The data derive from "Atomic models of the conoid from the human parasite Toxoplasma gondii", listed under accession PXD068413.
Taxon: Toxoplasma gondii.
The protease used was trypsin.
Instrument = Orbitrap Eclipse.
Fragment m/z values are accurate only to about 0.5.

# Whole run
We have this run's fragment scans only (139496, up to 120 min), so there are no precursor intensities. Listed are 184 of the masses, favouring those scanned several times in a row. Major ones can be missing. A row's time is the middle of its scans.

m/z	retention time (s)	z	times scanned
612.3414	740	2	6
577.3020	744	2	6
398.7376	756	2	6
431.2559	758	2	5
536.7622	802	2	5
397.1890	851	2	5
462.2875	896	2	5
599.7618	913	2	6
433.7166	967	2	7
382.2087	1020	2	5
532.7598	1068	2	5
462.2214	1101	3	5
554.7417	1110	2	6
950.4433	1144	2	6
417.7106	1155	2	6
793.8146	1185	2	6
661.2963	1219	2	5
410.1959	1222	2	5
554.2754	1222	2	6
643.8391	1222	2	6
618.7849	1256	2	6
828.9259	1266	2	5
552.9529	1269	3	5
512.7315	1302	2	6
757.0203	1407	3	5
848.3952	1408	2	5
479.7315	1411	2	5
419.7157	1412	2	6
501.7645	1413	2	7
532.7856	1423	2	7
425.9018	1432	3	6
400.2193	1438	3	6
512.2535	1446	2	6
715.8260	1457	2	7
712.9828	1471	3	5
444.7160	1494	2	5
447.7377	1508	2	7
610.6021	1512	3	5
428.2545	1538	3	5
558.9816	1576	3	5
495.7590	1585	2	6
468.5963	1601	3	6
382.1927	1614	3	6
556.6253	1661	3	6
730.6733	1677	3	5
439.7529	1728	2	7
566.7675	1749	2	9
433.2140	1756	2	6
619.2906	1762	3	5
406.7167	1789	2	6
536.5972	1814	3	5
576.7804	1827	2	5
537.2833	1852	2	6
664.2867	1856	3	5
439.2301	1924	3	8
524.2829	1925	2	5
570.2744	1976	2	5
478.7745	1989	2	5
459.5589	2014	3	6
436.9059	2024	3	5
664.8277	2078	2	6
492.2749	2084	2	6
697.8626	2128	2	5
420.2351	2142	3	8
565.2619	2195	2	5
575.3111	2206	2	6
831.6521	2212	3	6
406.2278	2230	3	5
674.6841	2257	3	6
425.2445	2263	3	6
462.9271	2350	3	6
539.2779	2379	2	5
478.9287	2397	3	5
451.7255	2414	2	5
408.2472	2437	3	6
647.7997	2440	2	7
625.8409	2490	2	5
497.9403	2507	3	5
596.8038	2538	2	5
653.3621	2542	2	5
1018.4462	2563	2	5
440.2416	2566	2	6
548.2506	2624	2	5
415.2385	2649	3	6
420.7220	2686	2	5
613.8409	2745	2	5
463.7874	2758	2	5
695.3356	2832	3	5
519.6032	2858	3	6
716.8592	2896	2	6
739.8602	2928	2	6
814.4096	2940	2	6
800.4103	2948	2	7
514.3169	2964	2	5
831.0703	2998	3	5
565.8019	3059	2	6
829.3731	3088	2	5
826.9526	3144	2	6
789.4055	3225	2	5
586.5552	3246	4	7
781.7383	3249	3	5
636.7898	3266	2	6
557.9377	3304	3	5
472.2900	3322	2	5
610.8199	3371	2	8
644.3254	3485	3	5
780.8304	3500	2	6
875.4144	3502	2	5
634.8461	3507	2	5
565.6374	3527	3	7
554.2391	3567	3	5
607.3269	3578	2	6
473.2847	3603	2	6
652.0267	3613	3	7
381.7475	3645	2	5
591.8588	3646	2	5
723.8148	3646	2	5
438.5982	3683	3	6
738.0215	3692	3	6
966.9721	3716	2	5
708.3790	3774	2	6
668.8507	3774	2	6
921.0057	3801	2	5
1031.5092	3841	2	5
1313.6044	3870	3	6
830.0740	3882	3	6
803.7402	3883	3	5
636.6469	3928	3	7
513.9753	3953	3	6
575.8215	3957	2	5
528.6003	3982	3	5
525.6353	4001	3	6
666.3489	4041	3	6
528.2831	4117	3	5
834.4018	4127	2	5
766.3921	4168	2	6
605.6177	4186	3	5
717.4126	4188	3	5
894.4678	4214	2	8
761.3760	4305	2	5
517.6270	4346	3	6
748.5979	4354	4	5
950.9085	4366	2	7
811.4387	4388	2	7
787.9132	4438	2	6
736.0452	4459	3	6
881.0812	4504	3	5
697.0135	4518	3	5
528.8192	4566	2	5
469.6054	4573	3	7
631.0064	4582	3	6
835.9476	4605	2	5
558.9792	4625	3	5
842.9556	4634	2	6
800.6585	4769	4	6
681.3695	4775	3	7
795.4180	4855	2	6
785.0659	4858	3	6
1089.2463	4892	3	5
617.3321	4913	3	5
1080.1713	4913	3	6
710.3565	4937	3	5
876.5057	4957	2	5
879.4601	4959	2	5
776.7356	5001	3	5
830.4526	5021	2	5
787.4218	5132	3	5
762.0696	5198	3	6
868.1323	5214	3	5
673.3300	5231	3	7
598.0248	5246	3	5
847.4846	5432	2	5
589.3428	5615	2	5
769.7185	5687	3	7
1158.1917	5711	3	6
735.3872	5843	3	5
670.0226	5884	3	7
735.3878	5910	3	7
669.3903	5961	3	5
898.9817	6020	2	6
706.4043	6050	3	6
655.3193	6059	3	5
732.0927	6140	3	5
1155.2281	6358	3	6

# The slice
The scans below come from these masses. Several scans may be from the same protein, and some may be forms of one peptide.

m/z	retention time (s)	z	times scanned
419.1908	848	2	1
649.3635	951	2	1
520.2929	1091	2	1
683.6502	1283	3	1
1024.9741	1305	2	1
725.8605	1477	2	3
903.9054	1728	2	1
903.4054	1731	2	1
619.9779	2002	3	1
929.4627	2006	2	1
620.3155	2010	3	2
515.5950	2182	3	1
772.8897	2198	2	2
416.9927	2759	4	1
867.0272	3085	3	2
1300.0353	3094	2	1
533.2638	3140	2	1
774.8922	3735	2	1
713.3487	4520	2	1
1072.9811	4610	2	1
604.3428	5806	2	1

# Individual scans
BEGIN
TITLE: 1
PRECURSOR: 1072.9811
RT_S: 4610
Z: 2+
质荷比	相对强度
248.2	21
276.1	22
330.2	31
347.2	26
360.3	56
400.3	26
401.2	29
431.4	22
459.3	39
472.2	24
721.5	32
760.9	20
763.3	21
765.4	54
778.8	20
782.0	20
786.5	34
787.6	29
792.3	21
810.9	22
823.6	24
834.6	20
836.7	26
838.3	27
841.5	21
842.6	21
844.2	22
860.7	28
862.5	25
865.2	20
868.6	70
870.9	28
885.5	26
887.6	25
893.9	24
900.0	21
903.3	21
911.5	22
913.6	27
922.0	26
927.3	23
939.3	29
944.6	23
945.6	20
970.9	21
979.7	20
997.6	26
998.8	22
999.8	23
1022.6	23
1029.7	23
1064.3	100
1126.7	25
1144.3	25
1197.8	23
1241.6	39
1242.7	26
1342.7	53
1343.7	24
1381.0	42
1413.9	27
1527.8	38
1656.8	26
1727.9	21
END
Fragment matches: 248.2 = a2, 276.1 = b2, 330.2 = b3-NH3, 347.2 = b3, 360.3 = y4, 400.3 = b4-H2O, 401.2 = b4-NH3, 459.3 = y5, 472.2 = b5-NH3, 721.5 = y7, 786.5 = b8-NH3, 868.6 = y8, 887.6 = b9-NH3, 900.0 = y17(2+), 997.6 = y9, 1064.3 = parent-H2O(2+), 1126.7 = y10, 1241.6 = y11, 1242.7 = y11 13C, 1342.7 = y12, 1343.7 = y12 13C, 1413.9 = y13, 1527.8 = y14, 1656.8 = y15, 1727.9 = y16
ID: QFAAAENATDEEFFDVGAGR
Estimated confidence: 99%
Protein: Chromodomain helicase DNA binding protein CHD1/SWI2/SNF2 (TGME49_258240, S8F110)

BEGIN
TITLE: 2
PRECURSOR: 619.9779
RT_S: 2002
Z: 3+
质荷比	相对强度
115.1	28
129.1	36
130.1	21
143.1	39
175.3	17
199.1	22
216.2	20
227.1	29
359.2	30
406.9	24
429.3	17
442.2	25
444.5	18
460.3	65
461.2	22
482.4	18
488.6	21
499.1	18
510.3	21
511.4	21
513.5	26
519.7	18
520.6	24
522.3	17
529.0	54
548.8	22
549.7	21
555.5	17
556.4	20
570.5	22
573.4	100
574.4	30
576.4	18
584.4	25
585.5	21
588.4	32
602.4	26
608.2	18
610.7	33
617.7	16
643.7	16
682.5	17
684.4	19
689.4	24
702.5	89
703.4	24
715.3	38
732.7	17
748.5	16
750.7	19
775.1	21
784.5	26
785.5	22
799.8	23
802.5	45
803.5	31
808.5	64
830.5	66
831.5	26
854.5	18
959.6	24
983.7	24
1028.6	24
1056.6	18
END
Fragment matches: 143.1 = b2, 175.3 = y1, 359.2 = y3 or b4, 442.2 = y4-H2O, 460.3 = y4, 461.2 = y4 13C, 529.0 = y9(2+), 556.4 = y5-NH3, 573.4 = y5, 574.4 = y5 13C, 584.4 = b6-H2O, 602.4 = b6, 643.7 = b12(2+), 684.4 = y6-H2O, 702.5 = y6, 703.4 = y6 13C, 715.3 = b7, 750.7 = y13(2+) or b14(2+), 802.5 = b8, 830.5 = y7, 831.5 = y7 13C, 959.6 = y8, 1028.6 = b10, 1056.6 = y9
ID: AAESKDISPEQELTSPR
Estimated confidence: 99%
Protein: Uncharacterized protein (TGME49_293540, A0A125YQW3)

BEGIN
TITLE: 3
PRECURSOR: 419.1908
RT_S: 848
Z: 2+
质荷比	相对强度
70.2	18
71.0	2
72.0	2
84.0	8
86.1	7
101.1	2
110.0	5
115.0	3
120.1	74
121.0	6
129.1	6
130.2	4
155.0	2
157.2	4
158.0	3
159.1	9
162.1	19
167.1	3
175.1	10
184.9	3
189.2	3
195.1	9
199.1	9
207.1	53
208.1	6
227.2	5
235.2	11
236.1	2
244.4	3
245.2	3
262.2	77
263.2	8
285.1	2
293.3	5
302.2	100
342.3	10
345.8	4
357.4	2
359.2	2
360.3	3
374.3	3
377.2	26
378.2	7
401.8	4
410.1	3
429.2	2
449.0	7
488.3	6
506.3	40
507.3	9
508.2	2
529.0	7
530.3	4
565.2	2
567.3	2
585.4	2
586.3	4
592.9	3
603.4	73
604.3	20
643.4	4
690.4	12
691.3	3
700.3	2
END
Fragment matches: 70.2 = imm(P), 157.2 = y1-H2O, 175.1 = y1, 207.1 = a2, 235.2 = b2, 262.2 = y2, 302.2 = y5(2+), 360.3 = y3-NH3, 377.2 = y3, 378.2 = y3 13C, 488.3 = y4-H2O, 506.3 = y4, 507.3 = y4 13C, 585.4 = y5-H2O, 586.3 = y5-NH3, 603.4 = y5, 604.3 = y5 13C, 690.4 = y6, 691.3 = y6 13C
ID: FSPEDSR
Estimated confidence: 99%
Protein: Uncharacterized protein (TGME49_293540, A0A125YQW3)

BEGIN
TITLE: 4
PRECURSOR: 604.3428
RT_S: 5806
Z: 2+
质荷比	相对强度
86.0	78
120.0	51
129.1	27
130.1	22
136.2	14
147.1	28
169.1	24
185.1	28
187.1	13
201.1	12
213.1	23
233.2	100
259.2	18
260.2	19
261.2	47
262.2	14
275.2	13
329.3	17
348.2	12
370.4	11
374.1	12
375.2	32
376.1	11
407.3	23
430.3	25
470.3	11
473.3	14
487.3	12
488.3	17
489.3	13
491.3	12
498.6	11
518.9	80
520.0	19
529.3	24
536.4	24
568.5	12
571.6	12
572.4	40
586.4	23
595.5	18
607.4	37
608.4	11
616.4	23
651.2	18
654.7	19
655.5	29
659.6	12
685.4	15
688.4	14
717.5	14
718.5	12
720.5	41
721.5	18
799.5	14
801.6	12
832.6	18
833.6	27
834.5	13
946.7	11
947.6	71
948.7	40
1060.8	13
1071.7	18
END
Fragment matches: 86.0 = imm(L/I), 129.1 = y1-H2O, 147.1 = y1, 233.2 = a2, 260.2 = y2, 261.2 = b2, 375.2 = b3, 376.1 = b3 13C, 407.3 = y3, 470.3 = b4-H2O, 488.3 = b4, 536.4 = y4, 595.5 = parent-H2O(2+), 607.4 = y5, 608.4 = y5 13C, 720.5 = y6, 721.5 = y6 13C, 801.6 = b7, 833.6 = y7, 834.5 = y7 13C, 947.6 = y8, 948.7 = y8 13C, 1060.8 = y9
ID: M[Oxidation]LNLLAEFLK
Estimated confidence: 99%
Protein: Chromodomain helicase DNA binding protein CHD1/SWI2/SNF2 (TGME49_258240, S8F110)

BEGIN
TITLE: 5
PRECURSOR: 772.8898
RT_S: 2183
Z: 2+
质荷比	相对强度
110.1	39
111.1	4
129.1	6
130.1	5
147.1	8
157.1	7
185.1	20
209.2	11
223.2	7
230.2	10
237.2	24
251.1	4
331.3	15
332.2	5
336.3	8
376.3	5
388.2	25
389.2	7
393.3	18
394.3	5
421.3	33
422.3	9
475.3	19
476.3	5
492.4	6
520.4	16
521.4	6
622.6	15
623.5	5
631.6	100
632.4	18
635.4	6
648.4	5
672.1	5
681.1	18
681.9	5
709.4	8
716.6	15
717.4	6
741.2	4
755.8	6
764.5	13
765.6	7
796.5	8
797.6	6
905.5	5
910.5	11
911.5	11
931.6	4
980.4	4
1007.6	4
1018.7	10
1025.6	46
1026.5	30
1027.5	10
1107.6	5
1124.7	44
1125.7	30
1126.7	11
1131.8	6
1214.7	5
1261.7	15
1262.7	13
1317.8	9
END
Fragment matches: 110.1 = imm(H), 147.1 = y1, 157.1 = a2, 185.1 = b2, 331.3 = y3, 388.2 = y4, 389.2 = y4 13C, 393.3 = a4, 421.3 = b4, 422.3 = b4 13C, 475.3 = y5, 476.3 = y5 13C, 492.4 = a5, 520.4 = b5, 521.4 = b5 13C, 631.6 = y12(2+), 635.4 = b6, 681.1 = y13(2+), 709.4 = y7, 716.6 = y14(2+), 796.5 = y8, 905.5 = b9-H2O, 910.5 = y9, 1007.6 = y10-H2O, 1025.6 = y10, 1026.5 = y10 13C, 1107.6 = y11-NH3, 1124.7 = y11, 1125.7 = y11 13C, 1214.7 = b12, 1261.7 = y12, 1262.7 = y12 13C
ID: LAVHVDNSSFSGPSK
Estimated confidence: 99%
Protein: Uncharacterized protein (TGME49_293540, A0A125YQW3)

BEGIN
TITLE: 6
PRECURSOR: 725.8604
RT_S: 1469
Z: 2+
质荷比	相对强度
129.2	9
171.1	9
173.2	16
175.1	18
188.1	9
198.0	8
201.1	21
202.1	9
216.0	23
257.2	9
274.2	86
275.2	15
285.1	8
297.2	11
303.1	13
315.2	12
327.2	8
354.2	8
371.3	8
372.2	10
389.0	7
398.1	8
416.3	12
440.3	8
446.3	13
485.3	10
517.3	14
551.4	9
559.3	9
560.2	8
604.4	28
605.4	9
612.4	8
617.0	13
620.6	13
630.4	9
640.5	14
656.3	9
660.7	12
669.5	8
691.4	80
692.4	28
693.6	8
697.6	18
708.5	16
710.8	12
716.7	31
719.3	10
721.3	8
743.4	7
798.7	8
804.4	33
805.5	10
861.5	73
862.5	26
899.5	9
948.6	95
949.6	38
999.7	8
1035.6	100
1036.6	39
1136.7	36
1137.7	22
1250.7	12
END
Fragment matches: 173.2 = a2, 175.1 = y1, 201.1 = b2, 257.2 = y2-NH3, 274.2 = y2, 297.2 = b3-H2O, 315.2 = b3, 371.3 = y3-H2O, 372.2 = y3-NH3, 398.1 = b4-H2O, 416.3 = b4, 446.3 = y4, 485.3 = b5-H2O, 517.3 = y5, 604.4 = y6, 605.4 = y6 13C, 617.0 = y13-H2O(2+), 669.5 = y14(2+), 691.4 = y7, 692.4 = y7 13C, 716.7 = parent-H2O(2+), 743.4 = b8-NH3, 804.4 = y8, 805.5 = y8 13C, 861.5 = y9, 862.5 = y9 13C, 948.6 = y10, 949.6 = y10 13C, 1035.6 = y11, 1036.6 = y11 13C, 1136.7 = y12, 1137.7 = y12 13C, 1250.7 = y13
ID: LSNTSSGLSSAGDVR
Estimated confidence: 99%
Protein: Uncharacterized protein (TGME49_293540, A0A125YQW3)

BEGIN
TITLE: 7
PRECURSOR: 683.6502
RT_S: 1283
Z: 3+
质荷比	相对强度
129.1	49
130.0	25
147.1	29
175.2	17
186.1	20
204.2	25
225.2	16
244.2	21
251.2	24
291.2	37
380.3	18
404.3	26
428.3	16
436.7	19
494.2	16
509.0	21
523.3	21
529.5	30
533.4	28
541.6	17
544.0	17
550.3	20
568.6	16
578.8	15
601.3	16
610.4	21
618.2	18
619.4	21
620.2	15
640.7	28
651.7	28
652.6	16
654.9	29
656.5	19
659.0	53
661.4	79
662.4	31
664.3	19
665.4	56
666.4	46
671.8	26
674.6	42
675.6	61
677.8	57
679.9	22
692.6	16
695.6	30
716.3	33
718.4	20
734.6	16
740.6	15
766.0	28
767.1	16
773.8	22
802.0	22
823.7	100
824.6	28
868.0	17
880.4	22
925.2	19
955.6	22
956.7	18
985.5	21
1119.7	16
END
Fragment matches: 129.1 = y1-H2O, 147.1 = y1, 186.1 = y2-H2O, 204.2 = y2, 244.2 = b2, 291.2 = y3, 404.3 = y4 or b3, 428.3 = b7(2+), 533.4 = b4, 544.0 = b9(2+), 659.0 = b11(2+), 661.4 = b5, 662.4 = b5 13C, 677.8 = parent-H2O(3+), 716.3 = b12(2+), 766.0 = b13(2+), 823.7 = y15(2+) or b14(2+)
ID: SRC[Carbamidomethyl]EKPPC[Carbamidomethyl]AETDVDLSGK
Estimated confidence: 99%
Protein: Uncharacterized protein (TGME49_293540, A0A125YQW3)

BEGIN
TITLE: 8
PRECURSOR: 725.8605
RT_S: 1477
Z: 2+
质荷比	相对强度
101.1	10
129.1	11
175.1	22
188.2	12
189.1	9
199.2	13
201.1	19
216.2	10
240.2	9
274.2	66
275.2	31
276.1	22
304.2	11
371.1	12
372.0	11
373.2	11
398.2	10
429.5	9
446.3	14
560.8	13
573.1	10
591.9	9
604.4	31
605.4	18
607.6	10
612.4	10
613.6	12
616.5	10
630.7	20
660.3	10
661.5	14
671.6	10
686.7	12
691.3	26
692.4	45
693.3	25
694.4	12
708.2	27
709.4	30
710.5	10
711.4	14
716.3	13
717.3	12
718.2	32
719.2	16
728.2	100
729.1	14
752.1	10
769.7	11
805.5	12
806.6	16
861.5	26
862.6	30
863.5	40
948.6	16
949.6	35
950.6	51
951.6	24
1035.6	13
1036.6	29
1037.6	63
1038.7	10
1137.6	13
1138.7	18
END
The same precursor as scan 6 and at about the same time. The peaks in common include that scan's y1, y2, y4, y6, y7, y9, y10 and y11.
Fragment matches: 175.1 = y1, 201.1 = b2, 274.2 = y2, 398.2 = b4-H2O, 446.3 = y4, 604.4 = y6, 691.3 = y7, 861.5 = y9, 948.6 = y10, 1035.6 = y11
ID: LSNTSSGLSSAGDVR
Estimated confidence: 99%
Protein: Uncharacterized protein (TGME49_293540, A0A125YQW3)

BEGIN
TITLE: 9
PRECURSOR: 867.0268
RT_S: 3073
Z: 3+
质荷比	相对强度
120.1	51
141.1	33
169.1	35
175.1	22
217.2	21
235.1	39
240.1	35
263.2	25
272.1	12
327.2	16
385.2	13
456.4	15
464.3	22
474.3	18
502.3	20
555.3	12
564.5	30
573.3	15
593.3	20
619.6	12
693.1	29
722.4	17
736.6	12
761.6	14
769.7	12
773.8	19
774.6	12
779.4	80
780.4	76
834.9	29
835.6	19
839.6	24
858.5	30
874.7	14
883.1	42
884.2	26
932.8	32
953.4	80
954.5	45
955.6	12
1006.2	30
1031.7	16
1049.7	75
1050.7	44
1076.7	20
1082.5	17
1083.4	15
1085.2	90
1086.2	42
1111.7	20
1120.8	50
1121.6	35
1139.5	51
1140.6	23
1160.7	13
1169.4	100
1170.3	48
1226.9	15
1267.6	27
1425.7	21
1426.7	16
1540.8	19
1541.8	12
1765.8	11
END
Fragment matches: 120.1 = imm(F), 175.1 = y1, 235.1 = a2, 263.2 = b2, 464.3 = y3, 474.3 = a5, 502.3 = b5, 593.3 = y4, 722.4 = y5, 736.6 = b7, 779.4 = y6, 839.6 = y16(2+), 858.5 = b18-H2O(2+), 883.1 = y17(2+), 932.8 = y18(2+), 953.4 = y8, 954.5 = y8 13C, 1006.2 = y19(2+), 1049.7 = y20(2+), 1082.5 = y9, 1085.2 = y21(2+), 1111.7 = y22-H2O(2+), 1120.8 = y22(2+), 1139.5 = y10, 1140.6 = y10 13C, 1169.4 = y23(2+), 1226.9 = y24(2+), 1267.6 = y12, 1425.7 = y14, 1426.7 = y14 13C, 1540.8 = y15, 1541.8 = y15 13C
ID: FDPAASFVSHDGTGAGESSGEEC[Carbamidomethyl]ER
Estimated confidence: 99%
Protein: Uncharacterized protein (TGME49_293540, A0A125YQW3)

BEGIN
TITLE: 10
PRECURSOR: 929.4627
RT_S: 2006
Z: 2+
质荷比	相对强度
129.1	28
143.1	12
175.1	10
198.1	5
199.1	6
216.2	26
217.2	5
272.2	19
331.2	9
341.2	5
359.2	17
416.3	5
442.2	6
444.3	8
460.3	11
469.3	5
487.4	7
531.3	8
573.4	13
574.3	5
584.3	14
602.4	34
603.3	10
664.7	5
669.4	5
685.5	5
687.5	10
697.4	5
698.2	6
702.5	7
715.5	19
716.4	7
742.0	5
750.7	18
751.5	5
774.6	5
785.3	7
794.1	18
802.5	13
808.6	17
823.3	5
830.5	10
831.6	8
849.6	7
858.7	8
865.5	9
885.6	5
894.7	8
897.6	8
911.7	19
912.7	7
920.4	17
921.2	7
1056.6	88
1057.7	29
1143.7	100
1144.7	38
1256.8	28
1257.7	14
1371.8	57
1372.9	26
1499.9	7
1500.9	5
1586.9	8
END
Same neutral mass as scan 2, in a different charge state and at about the same time. Recurring here: scan 2's b7, b8, y1, y4, y5, y6, y7 and y9.
Fragment matches: 143.1 = b2, 175.1 = y1, 272.2 = b3 or y2, 331.2 = a4, 359.2 = b4 or y3, 442.2 = y4-H2O, 460.3 = y4, 469.3 = b5-H2O, 487.4 = b5, 573.4 = y5, 584.3 = b6-H2O, 602.4 = b6, 603.3 = b6 13C, 685.5 = y6-NH3, 687.5 = a7, 697.4 = b7-H2O, 702.5 = y6, 715.5 = b7, 716.4 = b7 13C, 750.7 = y13(2+) or b14(2+), 794.1 = y14(2+) or b15(2+), 802.5 = b8, 830.5 = y7, 849.6 = y15-H2O(2+), 858.7 = y15(2+), 920.4 = parent-H2O(2+), 1056.6 = y9, 1057.7 = y9 13C, 1143.7 = y10, 1144.7 = y10 13C, 1256.8 = y11, 1257.7 = y11 13C, 1371.8 = y12, 1372.9 = y12 13C
ID: AAESKDISPEQELTSPR
Estimated confidence: 99%
Protein: Uncharacterized protein (TGME49_293540, A0A125YQW3)

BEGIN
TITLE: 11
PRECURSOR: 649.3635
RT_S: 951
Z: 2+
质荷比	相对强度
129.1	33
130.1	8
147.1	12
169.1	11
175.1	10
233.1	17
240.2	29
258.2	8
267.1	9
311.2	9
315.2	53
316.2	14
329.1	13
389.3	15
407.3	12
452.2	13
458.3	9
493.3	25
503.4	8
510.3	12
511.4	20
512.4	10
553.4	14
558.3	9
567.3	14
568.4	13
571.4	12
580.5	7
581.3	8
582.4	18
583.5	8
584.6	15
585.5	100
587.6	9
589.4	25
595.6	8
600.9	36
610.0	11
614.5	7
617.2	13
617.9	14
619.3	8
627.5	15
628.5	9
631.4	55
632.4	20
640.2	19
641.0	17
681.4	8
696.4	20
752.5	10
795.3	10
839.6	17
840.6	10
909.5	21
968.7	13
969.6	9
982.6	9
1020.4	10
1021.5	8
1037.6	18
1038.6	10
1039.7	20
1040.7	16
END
Fragment matches: 129.1 = y1-H2O, 147.1 = y1, 240.2 = b2-H2O, 258.2 = b2, 311.2 = b3-H2O, 315.2 = y3, 329.1 = b3, 458.3 = b4, 493.3 = y5-H2O, 511.4 = y5, 582.4 = y6, 583.5 = y6 13C, 584.6 = y12(2+), 640.2 = parent-H2O(2+), 681.4 = y7, 752.5 = y8, 839.6 = y9, 840.6 = y9 13C, 968.7 = y10, 969.6 = y10 13C, 982.6 = b10, 1039.7 = y11, 1040.7 = y11 13C
ID: EKAESAVAPVPAK as its M+1 isotope
Estimated confidence: 99%
Protein: Splicing factor 3A subunit 2, putative (TGME49_228000, A0A125YVB0)

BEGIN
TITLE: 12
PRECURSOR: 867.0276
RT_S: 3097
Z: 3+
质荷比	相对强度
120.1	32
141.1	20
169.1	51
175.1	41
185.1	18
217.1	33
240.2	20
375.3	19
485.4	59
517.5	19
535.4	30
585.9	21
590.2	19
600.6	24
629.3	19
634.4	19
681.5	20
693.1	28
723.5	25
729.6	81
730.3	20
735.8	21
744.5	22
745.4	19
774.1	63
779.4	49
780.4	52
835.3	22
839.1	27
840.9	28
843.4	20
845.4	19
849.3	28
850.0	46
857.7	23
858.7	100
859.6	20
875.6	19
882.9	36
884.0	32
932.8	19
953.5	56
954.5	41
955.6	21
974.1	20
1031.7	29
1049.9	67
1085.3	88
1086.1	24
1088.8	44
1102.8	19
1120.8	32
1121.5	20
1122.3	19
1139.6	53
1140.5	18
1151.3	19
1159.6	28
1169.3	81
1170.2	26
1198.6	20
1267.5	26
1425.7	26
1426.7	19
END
The same precursor as scan 9 and at about the same time. The peaks in common include scan 9's y10, y12, y14, y17(2+), y18(2+), y21(2+), y22(2+) and y23(2+).
Fragment matches: 120.1 = imm(F), 175.1 = y1, 634.4 = y12(2+), 779.4 = y6, 835.3 = b8, 849.3 = y7-NH3, 858.7 = b18-H2O(2+), 882.9 = y17(2+), 932.8 = y18(2+), 953.5 = y8, 954.5 = y8 13C, 1031.7 = a10, 1085.3 = y21(2+), 1120.8 = y22(2+), 1121.5 = y10-H2O, 1139.6 = y10, 1140.5 = y10 13C, 1169.3 = y23(2+), 1267.5 = y12, 1425.7 = y14, 1426.7 = y14 13C
ID: FDPAASFVSHDGTGAGESSGEEC[Carbamidomethyl]ER
Estimated confidence: 99%
Protein: Uncharacterized protein (TGME49_293540, A0A125YQW3)

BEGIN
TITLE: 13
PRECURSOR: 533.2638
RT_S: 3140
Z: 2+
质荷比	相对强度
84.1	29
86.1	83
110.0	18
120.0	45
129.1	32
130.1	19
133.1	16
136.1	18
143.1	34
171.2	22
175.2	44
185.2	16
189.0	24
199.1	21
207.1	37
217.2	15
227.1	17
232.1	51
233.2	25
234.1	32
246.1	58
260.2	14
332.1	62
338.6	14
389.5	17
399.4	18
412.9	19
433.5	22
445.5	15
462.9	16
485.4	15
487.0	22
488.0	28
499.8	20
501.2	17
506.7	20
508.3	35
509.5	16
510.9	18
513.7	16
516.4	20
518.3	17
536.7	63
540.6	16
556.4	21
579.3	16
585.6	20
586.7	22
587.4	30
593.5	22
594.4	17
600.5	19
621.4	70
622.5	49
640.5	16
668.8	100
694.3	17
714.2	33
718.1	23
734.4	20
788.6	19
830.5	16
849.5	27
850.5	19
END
Fragment matches: 86.1 = imm(L/I), 120.0 = imm(F), 175.2 = y1, 199.1 = b2-H2O, 217.2 = b2, 246.1 = y2, 332.1 = b3, 508.3 = y4, 509.5 = y4 13C, 621.4 = y5, 734.4 = y6, 849.5 = y7, 850.5 = y7 13C
ID: TDDIIFDAR
Estimated confidence: 99%
Protein: Chromodomain helicase DNA binding protein CHD1/SWI2/SNF2 (TGME49_258240, S8F110)

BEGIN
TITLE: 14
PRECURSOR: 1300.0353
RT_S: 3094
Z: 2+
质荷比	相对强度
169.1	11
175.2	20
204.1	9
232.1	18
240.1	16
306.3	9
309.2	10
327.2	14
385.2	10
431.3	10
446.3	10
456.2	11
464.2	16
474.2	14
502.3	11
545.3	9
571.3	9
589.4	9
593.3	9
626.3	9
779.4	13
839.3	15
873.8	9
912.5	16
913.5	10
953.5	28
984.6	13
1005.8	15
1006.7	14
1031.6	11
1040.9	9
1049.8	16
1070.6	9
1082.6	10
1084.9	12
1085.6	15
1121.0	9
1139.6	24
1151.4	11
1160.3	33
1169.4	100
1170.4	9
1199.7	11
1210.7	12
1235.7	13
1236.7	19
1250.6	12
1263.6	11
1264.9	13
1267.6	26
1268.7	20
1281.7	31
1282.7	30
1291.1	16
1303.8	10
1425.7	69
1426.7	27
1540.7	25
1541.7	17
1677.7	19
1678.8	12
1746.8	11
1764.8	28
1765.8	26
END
The same neutral mass as scan 9, at another charge and at about the same time. Recurring here: scan 9's y8, y9, y10, y12, y14, y15, y20(2+) and y23(2+).
Fragment matches: 175.2 = y1, 431.3 = b4, 446.3 = y3-H2O, 464.2 = y3, 474.2 = a5, 502.3 = b5, 571.3 = b6-H2O, 589.4 = b6, 593.3 = y4, 779.4 = y6, 953.5 = y8, 1031.6 = a10, 1049.8 = y20(2+), 1082.6 = y9, 1139.6 = y10, 1160.3 = y23-H2O(2+), 1169.4 = y23(2+), 1250.6 = y12-NH3, 1267.6 = y12, 1268.7 = y12 13C, 1291.1 = parent-H2O(2+), 1425.7 = y14, 1426.7 = y14 13C, 1540.7 = y15, 1541.7 = y15 13C, 1677.7 = y16, 1678.8 = y16 13C, 1746.8 = y17-H2O, 1764.8 = y17, 1765.8 = y17 13C
ID: FDPAASFVSHDGTGAGESSGEEC[Carbamidomethyl]ER
Estimated confidence: 99%
Protein: Uncharacterized protein (TGME49_293540, A0A125YQW3)

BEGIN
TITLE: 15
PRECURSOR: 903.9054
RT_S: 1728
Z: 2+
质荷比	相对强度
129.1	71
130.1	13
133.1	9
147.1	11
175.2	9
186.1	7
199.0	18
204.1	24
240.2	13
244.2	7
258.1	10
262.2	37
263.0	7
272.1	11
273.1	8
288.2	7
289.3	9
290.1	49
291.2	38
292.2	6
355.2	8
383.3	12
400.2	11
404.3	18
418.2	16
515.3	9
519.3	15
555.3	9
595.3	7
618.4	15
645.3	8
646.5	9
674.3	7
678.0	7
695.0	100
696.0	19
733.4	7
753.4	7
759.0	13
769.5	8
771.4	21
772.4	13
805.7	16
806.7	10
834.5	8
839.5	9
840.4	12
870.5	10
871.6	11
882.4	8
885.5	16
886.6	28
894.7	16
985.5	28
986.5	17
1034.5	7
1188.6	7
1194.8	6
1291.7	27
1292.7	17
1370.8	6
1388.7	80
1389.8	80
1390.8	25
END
Fragment matches: 129.1 = y1-H2O, 133.1 = a1, 147.1 = y1, 186.1 = y2-H2O, 204.1 = y2, 262.2 = a2, 272.1 = b2-H2O, 290.1 = b2, 291.2 = y3, 400.2 = b3-H2O, 404.3 = y4, 418.2 = b3, 515.3 = b4, 519.3 = y5, 595.3 = b5-NH3, 618.4 = y6, 646.5 = y12(2+), 695.0 = y13(2+), 733.4 = y7, 759.0 = y14(2+), 772.4 = b6, 834.5 = y8, 894.7 = parent-H2O(2+), 1034.5 = y10, 1188.6 = b10, 1194.8 = y11, 1291.7 = y12, 1292.7 = y12 13C, 1370.8 = y13-H2O, 1388.7 = y13, 1389.8 = y13 13C
ID: C[Carbamidomethyl]EKPPC[Carbamidomethyl]AETDVDLSGK as its M+1 isotope
Estimated confidence: 99%
Protein: Uncharacterized protein (TGME49_293540, A0A125YQW3)

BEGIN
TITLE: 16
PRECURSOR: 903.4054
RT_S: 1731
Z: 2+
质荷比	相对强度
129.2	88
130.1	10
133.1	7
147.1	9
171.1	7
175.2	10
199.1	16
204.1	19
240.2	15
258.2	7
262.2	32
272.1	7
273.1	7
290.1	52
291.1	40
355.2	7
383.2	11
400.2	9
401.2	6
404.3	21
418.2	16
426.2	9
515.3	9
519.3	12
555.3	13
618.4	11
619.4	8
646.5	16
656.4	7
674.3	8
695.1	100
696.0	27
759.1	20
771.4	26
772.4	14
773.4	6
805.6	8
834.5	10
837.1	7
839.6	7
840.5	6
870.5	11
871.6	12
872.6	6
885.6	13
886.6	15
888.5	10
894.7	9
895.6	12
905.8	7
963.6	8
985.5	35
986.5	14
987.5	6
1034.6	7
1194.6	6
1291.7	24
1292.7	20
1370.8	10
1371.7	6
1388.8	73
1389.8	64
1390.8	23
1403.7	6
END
Compared with scan 7, this peptide measures about 243.13 Da lighter. Shared peaks include that scan's y1 and y2. Moved by the same mass: that scan's b4 to 290.1 (b2 here), b5 to 418.2 (b3 here).
Fragment matches: 129.2 = y1-H2O, 133.1 = a1, 147.1 = y1, 204.1 = y2, 262.2 = a2, 272.1 = b2-H2O, 290.1 = b2, 400.2 = b3-H2O, 404.3 = y4, 418.2 = b3, 515.3 = b4, 519.3 = y5, 618.4 = y6, 646.5 = y12(2+), 695.1 = y13(2+), 759.1 = y14(2+), 834.5 = y8, 894.7 = parent-H2O(2+), 963.6 = y9, 1034.6 = y10, 1194.6 = y11, 1291.7 = y12, 1292.7 = y12 13C, 1370.8 = y13-H2O, 1388.8 = y13, 1389.8 = y13 13C
ID: C[Carbamidomethyl]EKPPC[Carbamidomethyl]AETDVDLSGK
Estimated confidence: 99%
Protein: Uncharacterized protein (TGME49_293540, A0A125YQW3)

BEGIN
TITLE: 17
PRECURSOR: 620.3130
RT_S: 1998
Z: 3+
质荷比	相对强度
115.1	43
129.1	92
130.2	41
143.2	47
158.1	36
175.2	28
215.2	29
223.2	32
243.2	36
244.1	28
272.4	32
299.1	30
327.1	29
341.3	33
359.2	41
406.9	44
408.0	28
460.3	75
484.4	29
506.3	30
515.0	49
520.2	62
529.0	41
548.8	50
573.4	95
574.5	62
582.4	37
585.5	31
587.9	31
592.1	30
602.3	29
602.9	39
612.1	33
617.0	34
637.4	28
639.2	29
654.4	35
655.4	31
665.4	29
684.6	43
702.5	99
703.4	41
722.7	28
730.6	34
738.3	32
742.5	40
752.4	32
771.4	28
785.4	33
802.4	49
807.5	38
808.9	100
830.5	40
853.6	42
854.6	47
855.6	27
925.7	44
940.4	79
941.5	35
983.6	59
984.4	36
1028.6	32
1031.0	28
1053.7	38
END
Fragment matches: 115.1 = a2, 143.2 = b2, 175.2 = y1, 359.2 = b4 or y3, 460.3 = y4, 515.0 = b10(2+), 529.0 = y9(2+), 573.4 = y5, 602.3 = b6, 702.5 = y6, 703.4 = y6 13C, 802.4 = b8, 830.5 = y7, 1028.6 = b10
ID: AAESKDISPEQELTSPR as its M+1 isotope
Estimated confidence: 99%
Protein: Uncharacterized protein (TGME49_293540, A0A125YQW3)

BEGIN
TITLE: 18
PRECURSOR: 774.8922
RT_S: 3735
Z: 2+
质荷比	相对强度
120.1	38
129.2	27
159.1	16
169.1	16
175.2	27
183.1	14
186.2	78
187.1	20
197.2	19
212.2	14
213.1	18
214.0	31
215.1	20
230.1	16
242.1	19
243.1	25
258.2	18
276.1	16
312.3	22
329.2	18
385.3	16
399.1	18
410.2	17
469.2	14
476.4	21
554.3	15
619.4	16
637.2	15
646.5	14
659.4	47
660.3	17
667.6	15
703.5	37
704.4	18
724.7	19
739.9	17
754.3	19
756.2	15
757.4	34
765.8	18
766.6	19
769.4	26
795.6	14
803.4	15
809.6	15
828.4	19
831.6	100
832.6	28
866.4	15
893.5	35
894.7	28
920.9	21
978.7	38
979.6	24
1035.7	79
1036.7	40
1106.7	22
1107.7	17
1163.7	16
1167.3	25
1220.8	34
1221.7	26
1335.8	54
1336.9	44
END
Fragment matches: 120.1 = imm(F), 175.2 = y1, 186.2 = a2, 197.2 = b2-NH3, 214.0 = b2, 312.3 = b3-NH3, 329.2 = b3, 476.4 = y4, 554.3 = b7-NH3, 646.5 = y6, 703.5 = y7, 704.4 = y7 13C, 831.6 = y9, 832.6 = y9 13C, 978.7 = y10, 979.6 = y10 13C, 1035.7 = y11, 1036.7 = y11 13C, 1106.7 = y12, 1107.7 = y12 13C, 1163.7 = y13, 1220.8 = y14, 1221.7 = y14 13C, 1335.8 = y15, 1336.9 = y15 13C
ID: NVDGGAGFGAGGLSLTR
Estimated confidence: 99%
Protein: Chromodomain helicase DNA binding protein CHD1/SWI2/SNF2 (TGME49_258240, S8F110)

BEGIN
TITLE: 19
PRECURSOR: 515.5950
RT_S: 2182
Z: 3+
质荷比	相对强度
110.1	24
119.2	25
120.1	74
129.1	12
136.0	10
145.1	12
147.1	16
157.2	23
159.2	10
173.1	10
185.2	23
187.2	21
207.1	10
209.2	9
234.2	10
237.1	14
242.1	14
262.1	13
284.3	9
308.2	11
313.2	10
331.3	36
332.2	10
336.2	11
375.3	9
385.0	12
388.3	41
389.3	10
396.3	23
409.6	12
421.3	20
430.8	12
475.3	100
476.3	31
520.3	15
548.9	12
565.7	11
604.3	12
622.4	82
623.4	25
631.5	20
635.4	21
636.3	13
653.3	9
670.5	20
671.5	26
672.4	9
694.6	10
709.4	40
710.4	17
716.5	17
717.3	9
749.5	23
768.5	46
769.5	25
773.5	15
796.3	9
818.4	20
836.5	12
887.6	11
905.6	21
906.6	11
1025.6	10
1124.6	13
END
Same neutral mass as scan 5, in a different charge state and at about the same time. The peaks in common include that scan's y3, y4, y5, y7, y10, y11, y12(2+) and y14(2+).
Fragment matches: 110.1 = imm(H), 120.1 = imm(F), 147.1 = y1, 157.2 = a2, 185.2 = b2, 234.2 = y2, 284.3 = b3, 313.2 = y3-H2O, 331.3 = y3, 375.3 = b7(2+), 388.3 = y4, 389.3 = y4 13C, 421.3 = b4, 475.3 = y5, 476.3 = y5 13C, 520.3 = b5, 622.4 = y6, 623.4 = y6 13C, 631.5 = y12(2+), 635.4 = b6, 709.4 = y7, 710.4 = y7 13C, 716.5 = y14(2+), 749.5 = b7, 818.4 = b8-H2O, 836.5 = b8, 1025.6 = y10, 1124.6 = y11
ID: LAVHVDNSSFSGPSK
Estimated confidence: 99%
Protein: Uncharacterized protein (TGME49_293540, A0A125YQW3)

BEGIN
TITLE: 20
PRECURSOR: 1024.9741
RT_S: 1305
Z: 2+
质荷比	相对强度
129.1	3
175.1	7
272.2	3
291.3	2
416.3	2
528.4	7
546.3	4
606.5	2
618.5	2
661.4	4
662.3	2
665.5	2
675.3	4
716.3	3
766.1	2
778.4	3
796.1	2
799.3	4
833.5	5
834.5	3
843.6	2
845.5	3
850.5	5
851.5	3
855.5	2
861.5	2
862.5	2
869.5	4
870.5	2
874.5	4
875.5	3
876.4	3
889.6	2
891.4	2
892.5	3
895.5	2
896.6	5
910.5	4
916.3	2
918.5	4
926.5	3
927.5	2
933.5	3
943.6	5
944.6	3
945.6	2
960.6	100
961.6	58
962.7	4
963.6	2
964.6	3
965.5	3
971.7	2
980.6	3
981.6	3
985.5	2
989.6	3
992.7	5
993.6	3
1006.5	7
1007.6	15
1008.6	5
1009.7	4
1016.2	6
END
Fragment matches: 129.1 = y1-H2O, 291.3 = y3, 618.5 = y6, 661.4 = b5, 662.3 = b5 13C, 855.5 = b7
ID: SRC[Carbamidomethyl]EKPPC[Carbamidomethyl]AETDVDLSGK
Estimated confidence: 90%
Protein: Uncharacterized protein (TGME49_293540, A0A125YQW3)

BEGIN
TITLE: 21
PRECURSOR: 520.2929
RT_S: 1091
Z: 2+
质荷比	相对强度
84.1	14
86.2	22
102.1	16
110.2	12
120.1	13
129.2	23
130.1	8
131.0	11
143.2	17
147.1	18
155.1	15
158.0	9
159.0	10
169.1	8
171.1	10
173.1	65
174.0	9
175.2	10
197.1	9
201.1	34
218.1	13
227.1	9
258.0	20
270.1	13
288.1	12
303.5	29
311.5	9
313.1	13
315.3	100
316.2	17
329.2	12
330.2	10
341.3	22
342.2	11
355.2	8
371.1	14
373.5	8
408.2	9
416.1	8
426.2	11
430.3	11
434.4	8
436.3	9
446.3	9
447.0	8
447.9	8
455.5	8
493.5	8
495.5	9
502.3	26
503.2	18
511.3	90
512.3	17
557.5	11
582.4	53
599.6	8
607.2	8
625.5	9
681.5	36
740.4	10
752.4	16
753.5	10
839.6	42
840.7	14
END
Fragment matches: 129.2 = y1-H2O, 147.1 = y1, 173.1 = a2, 201.1 = b2, 218.1 = y2, 270.1 = b3-H2O, 288.1 = b3, 315.3 = y3, 341.3 = b4-H2O or y7(2+), 582.4 = y6, 681.5 = y7, 752.4 = y8, 839.6 = y9, 840.7 = y9 13C
ID: AESAVAPVPAK
Estimated confidence: 99%
Protein: Splicing factor 3A subunit 2, putative (TGME49_228000, A0A125YVB0)

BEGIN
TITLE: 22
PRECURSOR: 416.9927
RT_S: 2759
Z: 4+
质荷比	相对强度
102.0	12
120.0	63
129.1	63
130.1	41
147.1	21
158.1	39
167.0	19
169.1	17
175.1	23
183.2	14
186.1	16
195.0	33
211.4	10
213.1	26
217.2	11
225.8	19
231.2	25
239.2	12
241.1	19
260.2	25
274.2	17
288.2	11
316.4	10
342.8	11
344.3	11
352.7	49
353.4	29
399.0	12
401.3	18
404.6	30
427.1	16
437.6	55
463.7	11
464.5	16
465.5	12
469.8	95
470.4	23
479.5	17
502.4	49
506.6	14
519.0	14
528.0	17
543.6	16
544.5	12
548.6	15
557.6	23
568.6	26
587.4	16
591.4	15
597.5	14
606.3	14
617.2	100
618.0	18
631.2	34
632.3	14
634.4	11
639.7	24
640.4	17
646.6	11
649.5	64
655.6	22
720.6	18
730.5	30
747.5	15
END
Fragment matches: 102.0 = a1, 120.0 = imm(F), 129.1 = y1-H2O, 147.1 = y1, 241.1 = b2-H2O, 404.6 = y10(3+), 437.6 = y11(3+), 469.8 = y12(3+), 479.5 = y8(2+), 528.0 = y9(2+), 634.4 = y5, 655.6 = y11(2+), 747.5 = y6
ID: EEPVRPPILRPSFK
Estimated confidence: 90%
Protein: Uncharacterized protein (TGME49_293540, A0A125YQW3)

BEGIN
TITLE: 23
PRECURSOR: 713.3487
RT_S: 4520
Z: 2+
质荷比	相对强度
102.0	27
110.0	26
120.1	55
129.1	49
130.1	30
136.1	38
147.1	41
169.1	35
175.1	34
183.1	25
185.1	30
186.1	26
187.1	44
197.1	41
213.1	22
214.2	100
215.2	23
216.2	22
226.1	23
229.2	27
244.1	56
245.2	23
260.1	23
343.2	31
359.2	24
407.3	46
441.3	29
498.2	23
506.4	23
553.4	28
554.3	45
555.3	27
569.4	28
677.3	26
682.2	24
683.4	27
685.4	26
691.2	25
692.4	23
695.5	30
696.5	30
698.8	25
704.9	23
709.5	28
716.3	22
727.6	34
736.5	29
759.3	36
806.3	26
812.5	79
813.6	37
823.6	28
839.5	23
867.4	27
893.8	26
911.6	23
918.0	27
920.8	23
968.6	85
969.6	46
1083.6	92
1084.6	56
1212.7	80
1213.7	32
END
Fragment matches: 120.1 = imm(F), 129.1 = y1-H2O, 147.1 = y1, 197.1 = b2-NH3, 214.2 = b2, 260.1 = y2, 343.2 = b3, 407.3 = y3, 441.3 = b4-NH3, 498.2 = b5-NH3, 554.3 = y4, 683.4 = y5, 812.5 = y6, 813.6 = y6 13C, 911.6 = y7, 968.6 = y8, 969.6 = y8 13C, 1083.6 = y9, 1084.6 = y9 13C, 1212.7 = y10, 1213.7 = y10 13C
ID: VNEDGVEEFFIK
Estimated confidence: 99%
Protein: Chromodomain helicase DNA binding protein CHD1/SWI2/SNF2 (TGME49_258240, S8F110)

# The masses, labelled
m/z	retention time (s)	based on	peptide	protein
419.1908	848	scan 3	FSPEDSR	Uncharacterized protein (A0A125YQW3)
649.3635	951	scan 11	EKAESAVAPVPAK as its M+1 isotope	Splicing factor 3A subunit 2, putative (A0A125YVB0)
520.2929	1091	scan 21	AESAVAPVPAK	Splicing factor 3A subunit 2, putative (A0A125YVB0)
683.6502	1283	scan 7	SRC[Carbamidomethyl]EKPPC[Carbamidomethyl]AETDVDLSGK	Uncharacterized protein (A0A125YQW3)
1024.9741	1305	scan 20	SRC[Carbamidomethyl]EKPPC[Carbamidomethyl]AETDVDLSGK	Uncharacterized protein (A0A125YQW3)
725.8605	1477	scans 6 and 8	LSNTSSGLSSAGDVR	Uncharacterized protein (A0A125YQW3)
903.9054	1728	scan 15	C[Carbamidomethyl]EKPPC[Carbamidomethyl]AETDVDLSGK as its M+1 isotope	Uncharacterized protein (A0A125YQW3)
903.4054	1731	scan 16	C[Carbamidomethyl]EKPPC[Carbamidomethyl]AETDVDLSGK	Uncharacterized protein (A0A125YQW3)
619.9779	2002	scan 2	AAESKDISPEQELTSPR	Uncharacterized protein (A0A125YQW3)
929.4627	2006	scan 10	AAESKDISPEQELTSPR	Uncharacterized protein (A0A125YQW3)
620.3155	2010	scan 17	AAESKDISPEQELTSPR as its M+1 isotope	Uncharacterized protein (A0A125YQW3)
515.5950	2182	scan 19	LAVHVDNSSFSGPSK	Uncharacterized protein (A0A125YQW3)
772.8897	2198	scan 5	LAVHVDNSSFSGPSK	Uncharacterized protein (A0A125YQW3)
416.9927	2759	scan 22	EEPVRPPILRPSFK	Uncharacterized protein (A0A125YQW3)
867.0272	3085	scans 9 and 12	FDPAASFVSHDGTGAGESSGEEC[Carbamidomethyl]ER	Uncharacterized protein (A0A125YQW3)
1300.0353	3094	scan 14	FDPAASFVSHDGTGAGESSGEEC[Carbamidomethyl]ER	Uncharacterized protein (A0A125YQW3)
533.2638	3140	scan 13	TDDIIFDAR	Chromodomain helicase DNA binding protein CHD1/SWI2/SNF2 (S8F110)
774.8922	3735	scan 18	NVDGGAGFGAGGLSLTR	Chromodomain helicase DNA binding protein CHD1/SWI2/SNF2 (S8F110)
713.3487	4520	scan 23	VNEDGVEEFFIK	Chromodomain helicase DNA binding protein CHD1/SWI2/SNF2 (S8F110)
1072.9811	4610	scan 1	QFAAAENATDEEFFDVGAGR	Chromodomain helicase DNA binding protein CHD1/SWI2/SNF2 (S8F110)
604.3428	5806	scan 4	M[Oxidation]LNLLAEFLK	Chromodomain helicase DNA binding protein CHD1/SWI2/SNF2 (S8F110)

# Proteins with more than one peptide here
- Scans 1, 4, 13, 18 and 23: 5 peptides of Chromodomain helicase DNA binding protein CHD1/SWI2/SNF2 (TGME49_258240, S8F110). These scans cover residues 529-548, 685-696, 1309-1318, 1437-1453 and 1709-1717 of its 2492 residues.
- Scans 2, 3, 5, 6, 7, 8, 9, 10, 12, 14, 15, 16, 17, 19, 20 and 22: 8 peptides of Uncharacterized protein (TGME49_293540, A0A125YQW3). These scans cover residues 27-33, 54-68, 99-155, 158-172 and 184-200 of its 713 residues.
- Scans 11 and 21: 2 peptides of Splicing factor 3A subunit 2, putative (TGME49_228000, A0A125YVB0). These scans cover residues 92-104 of its 242 residues.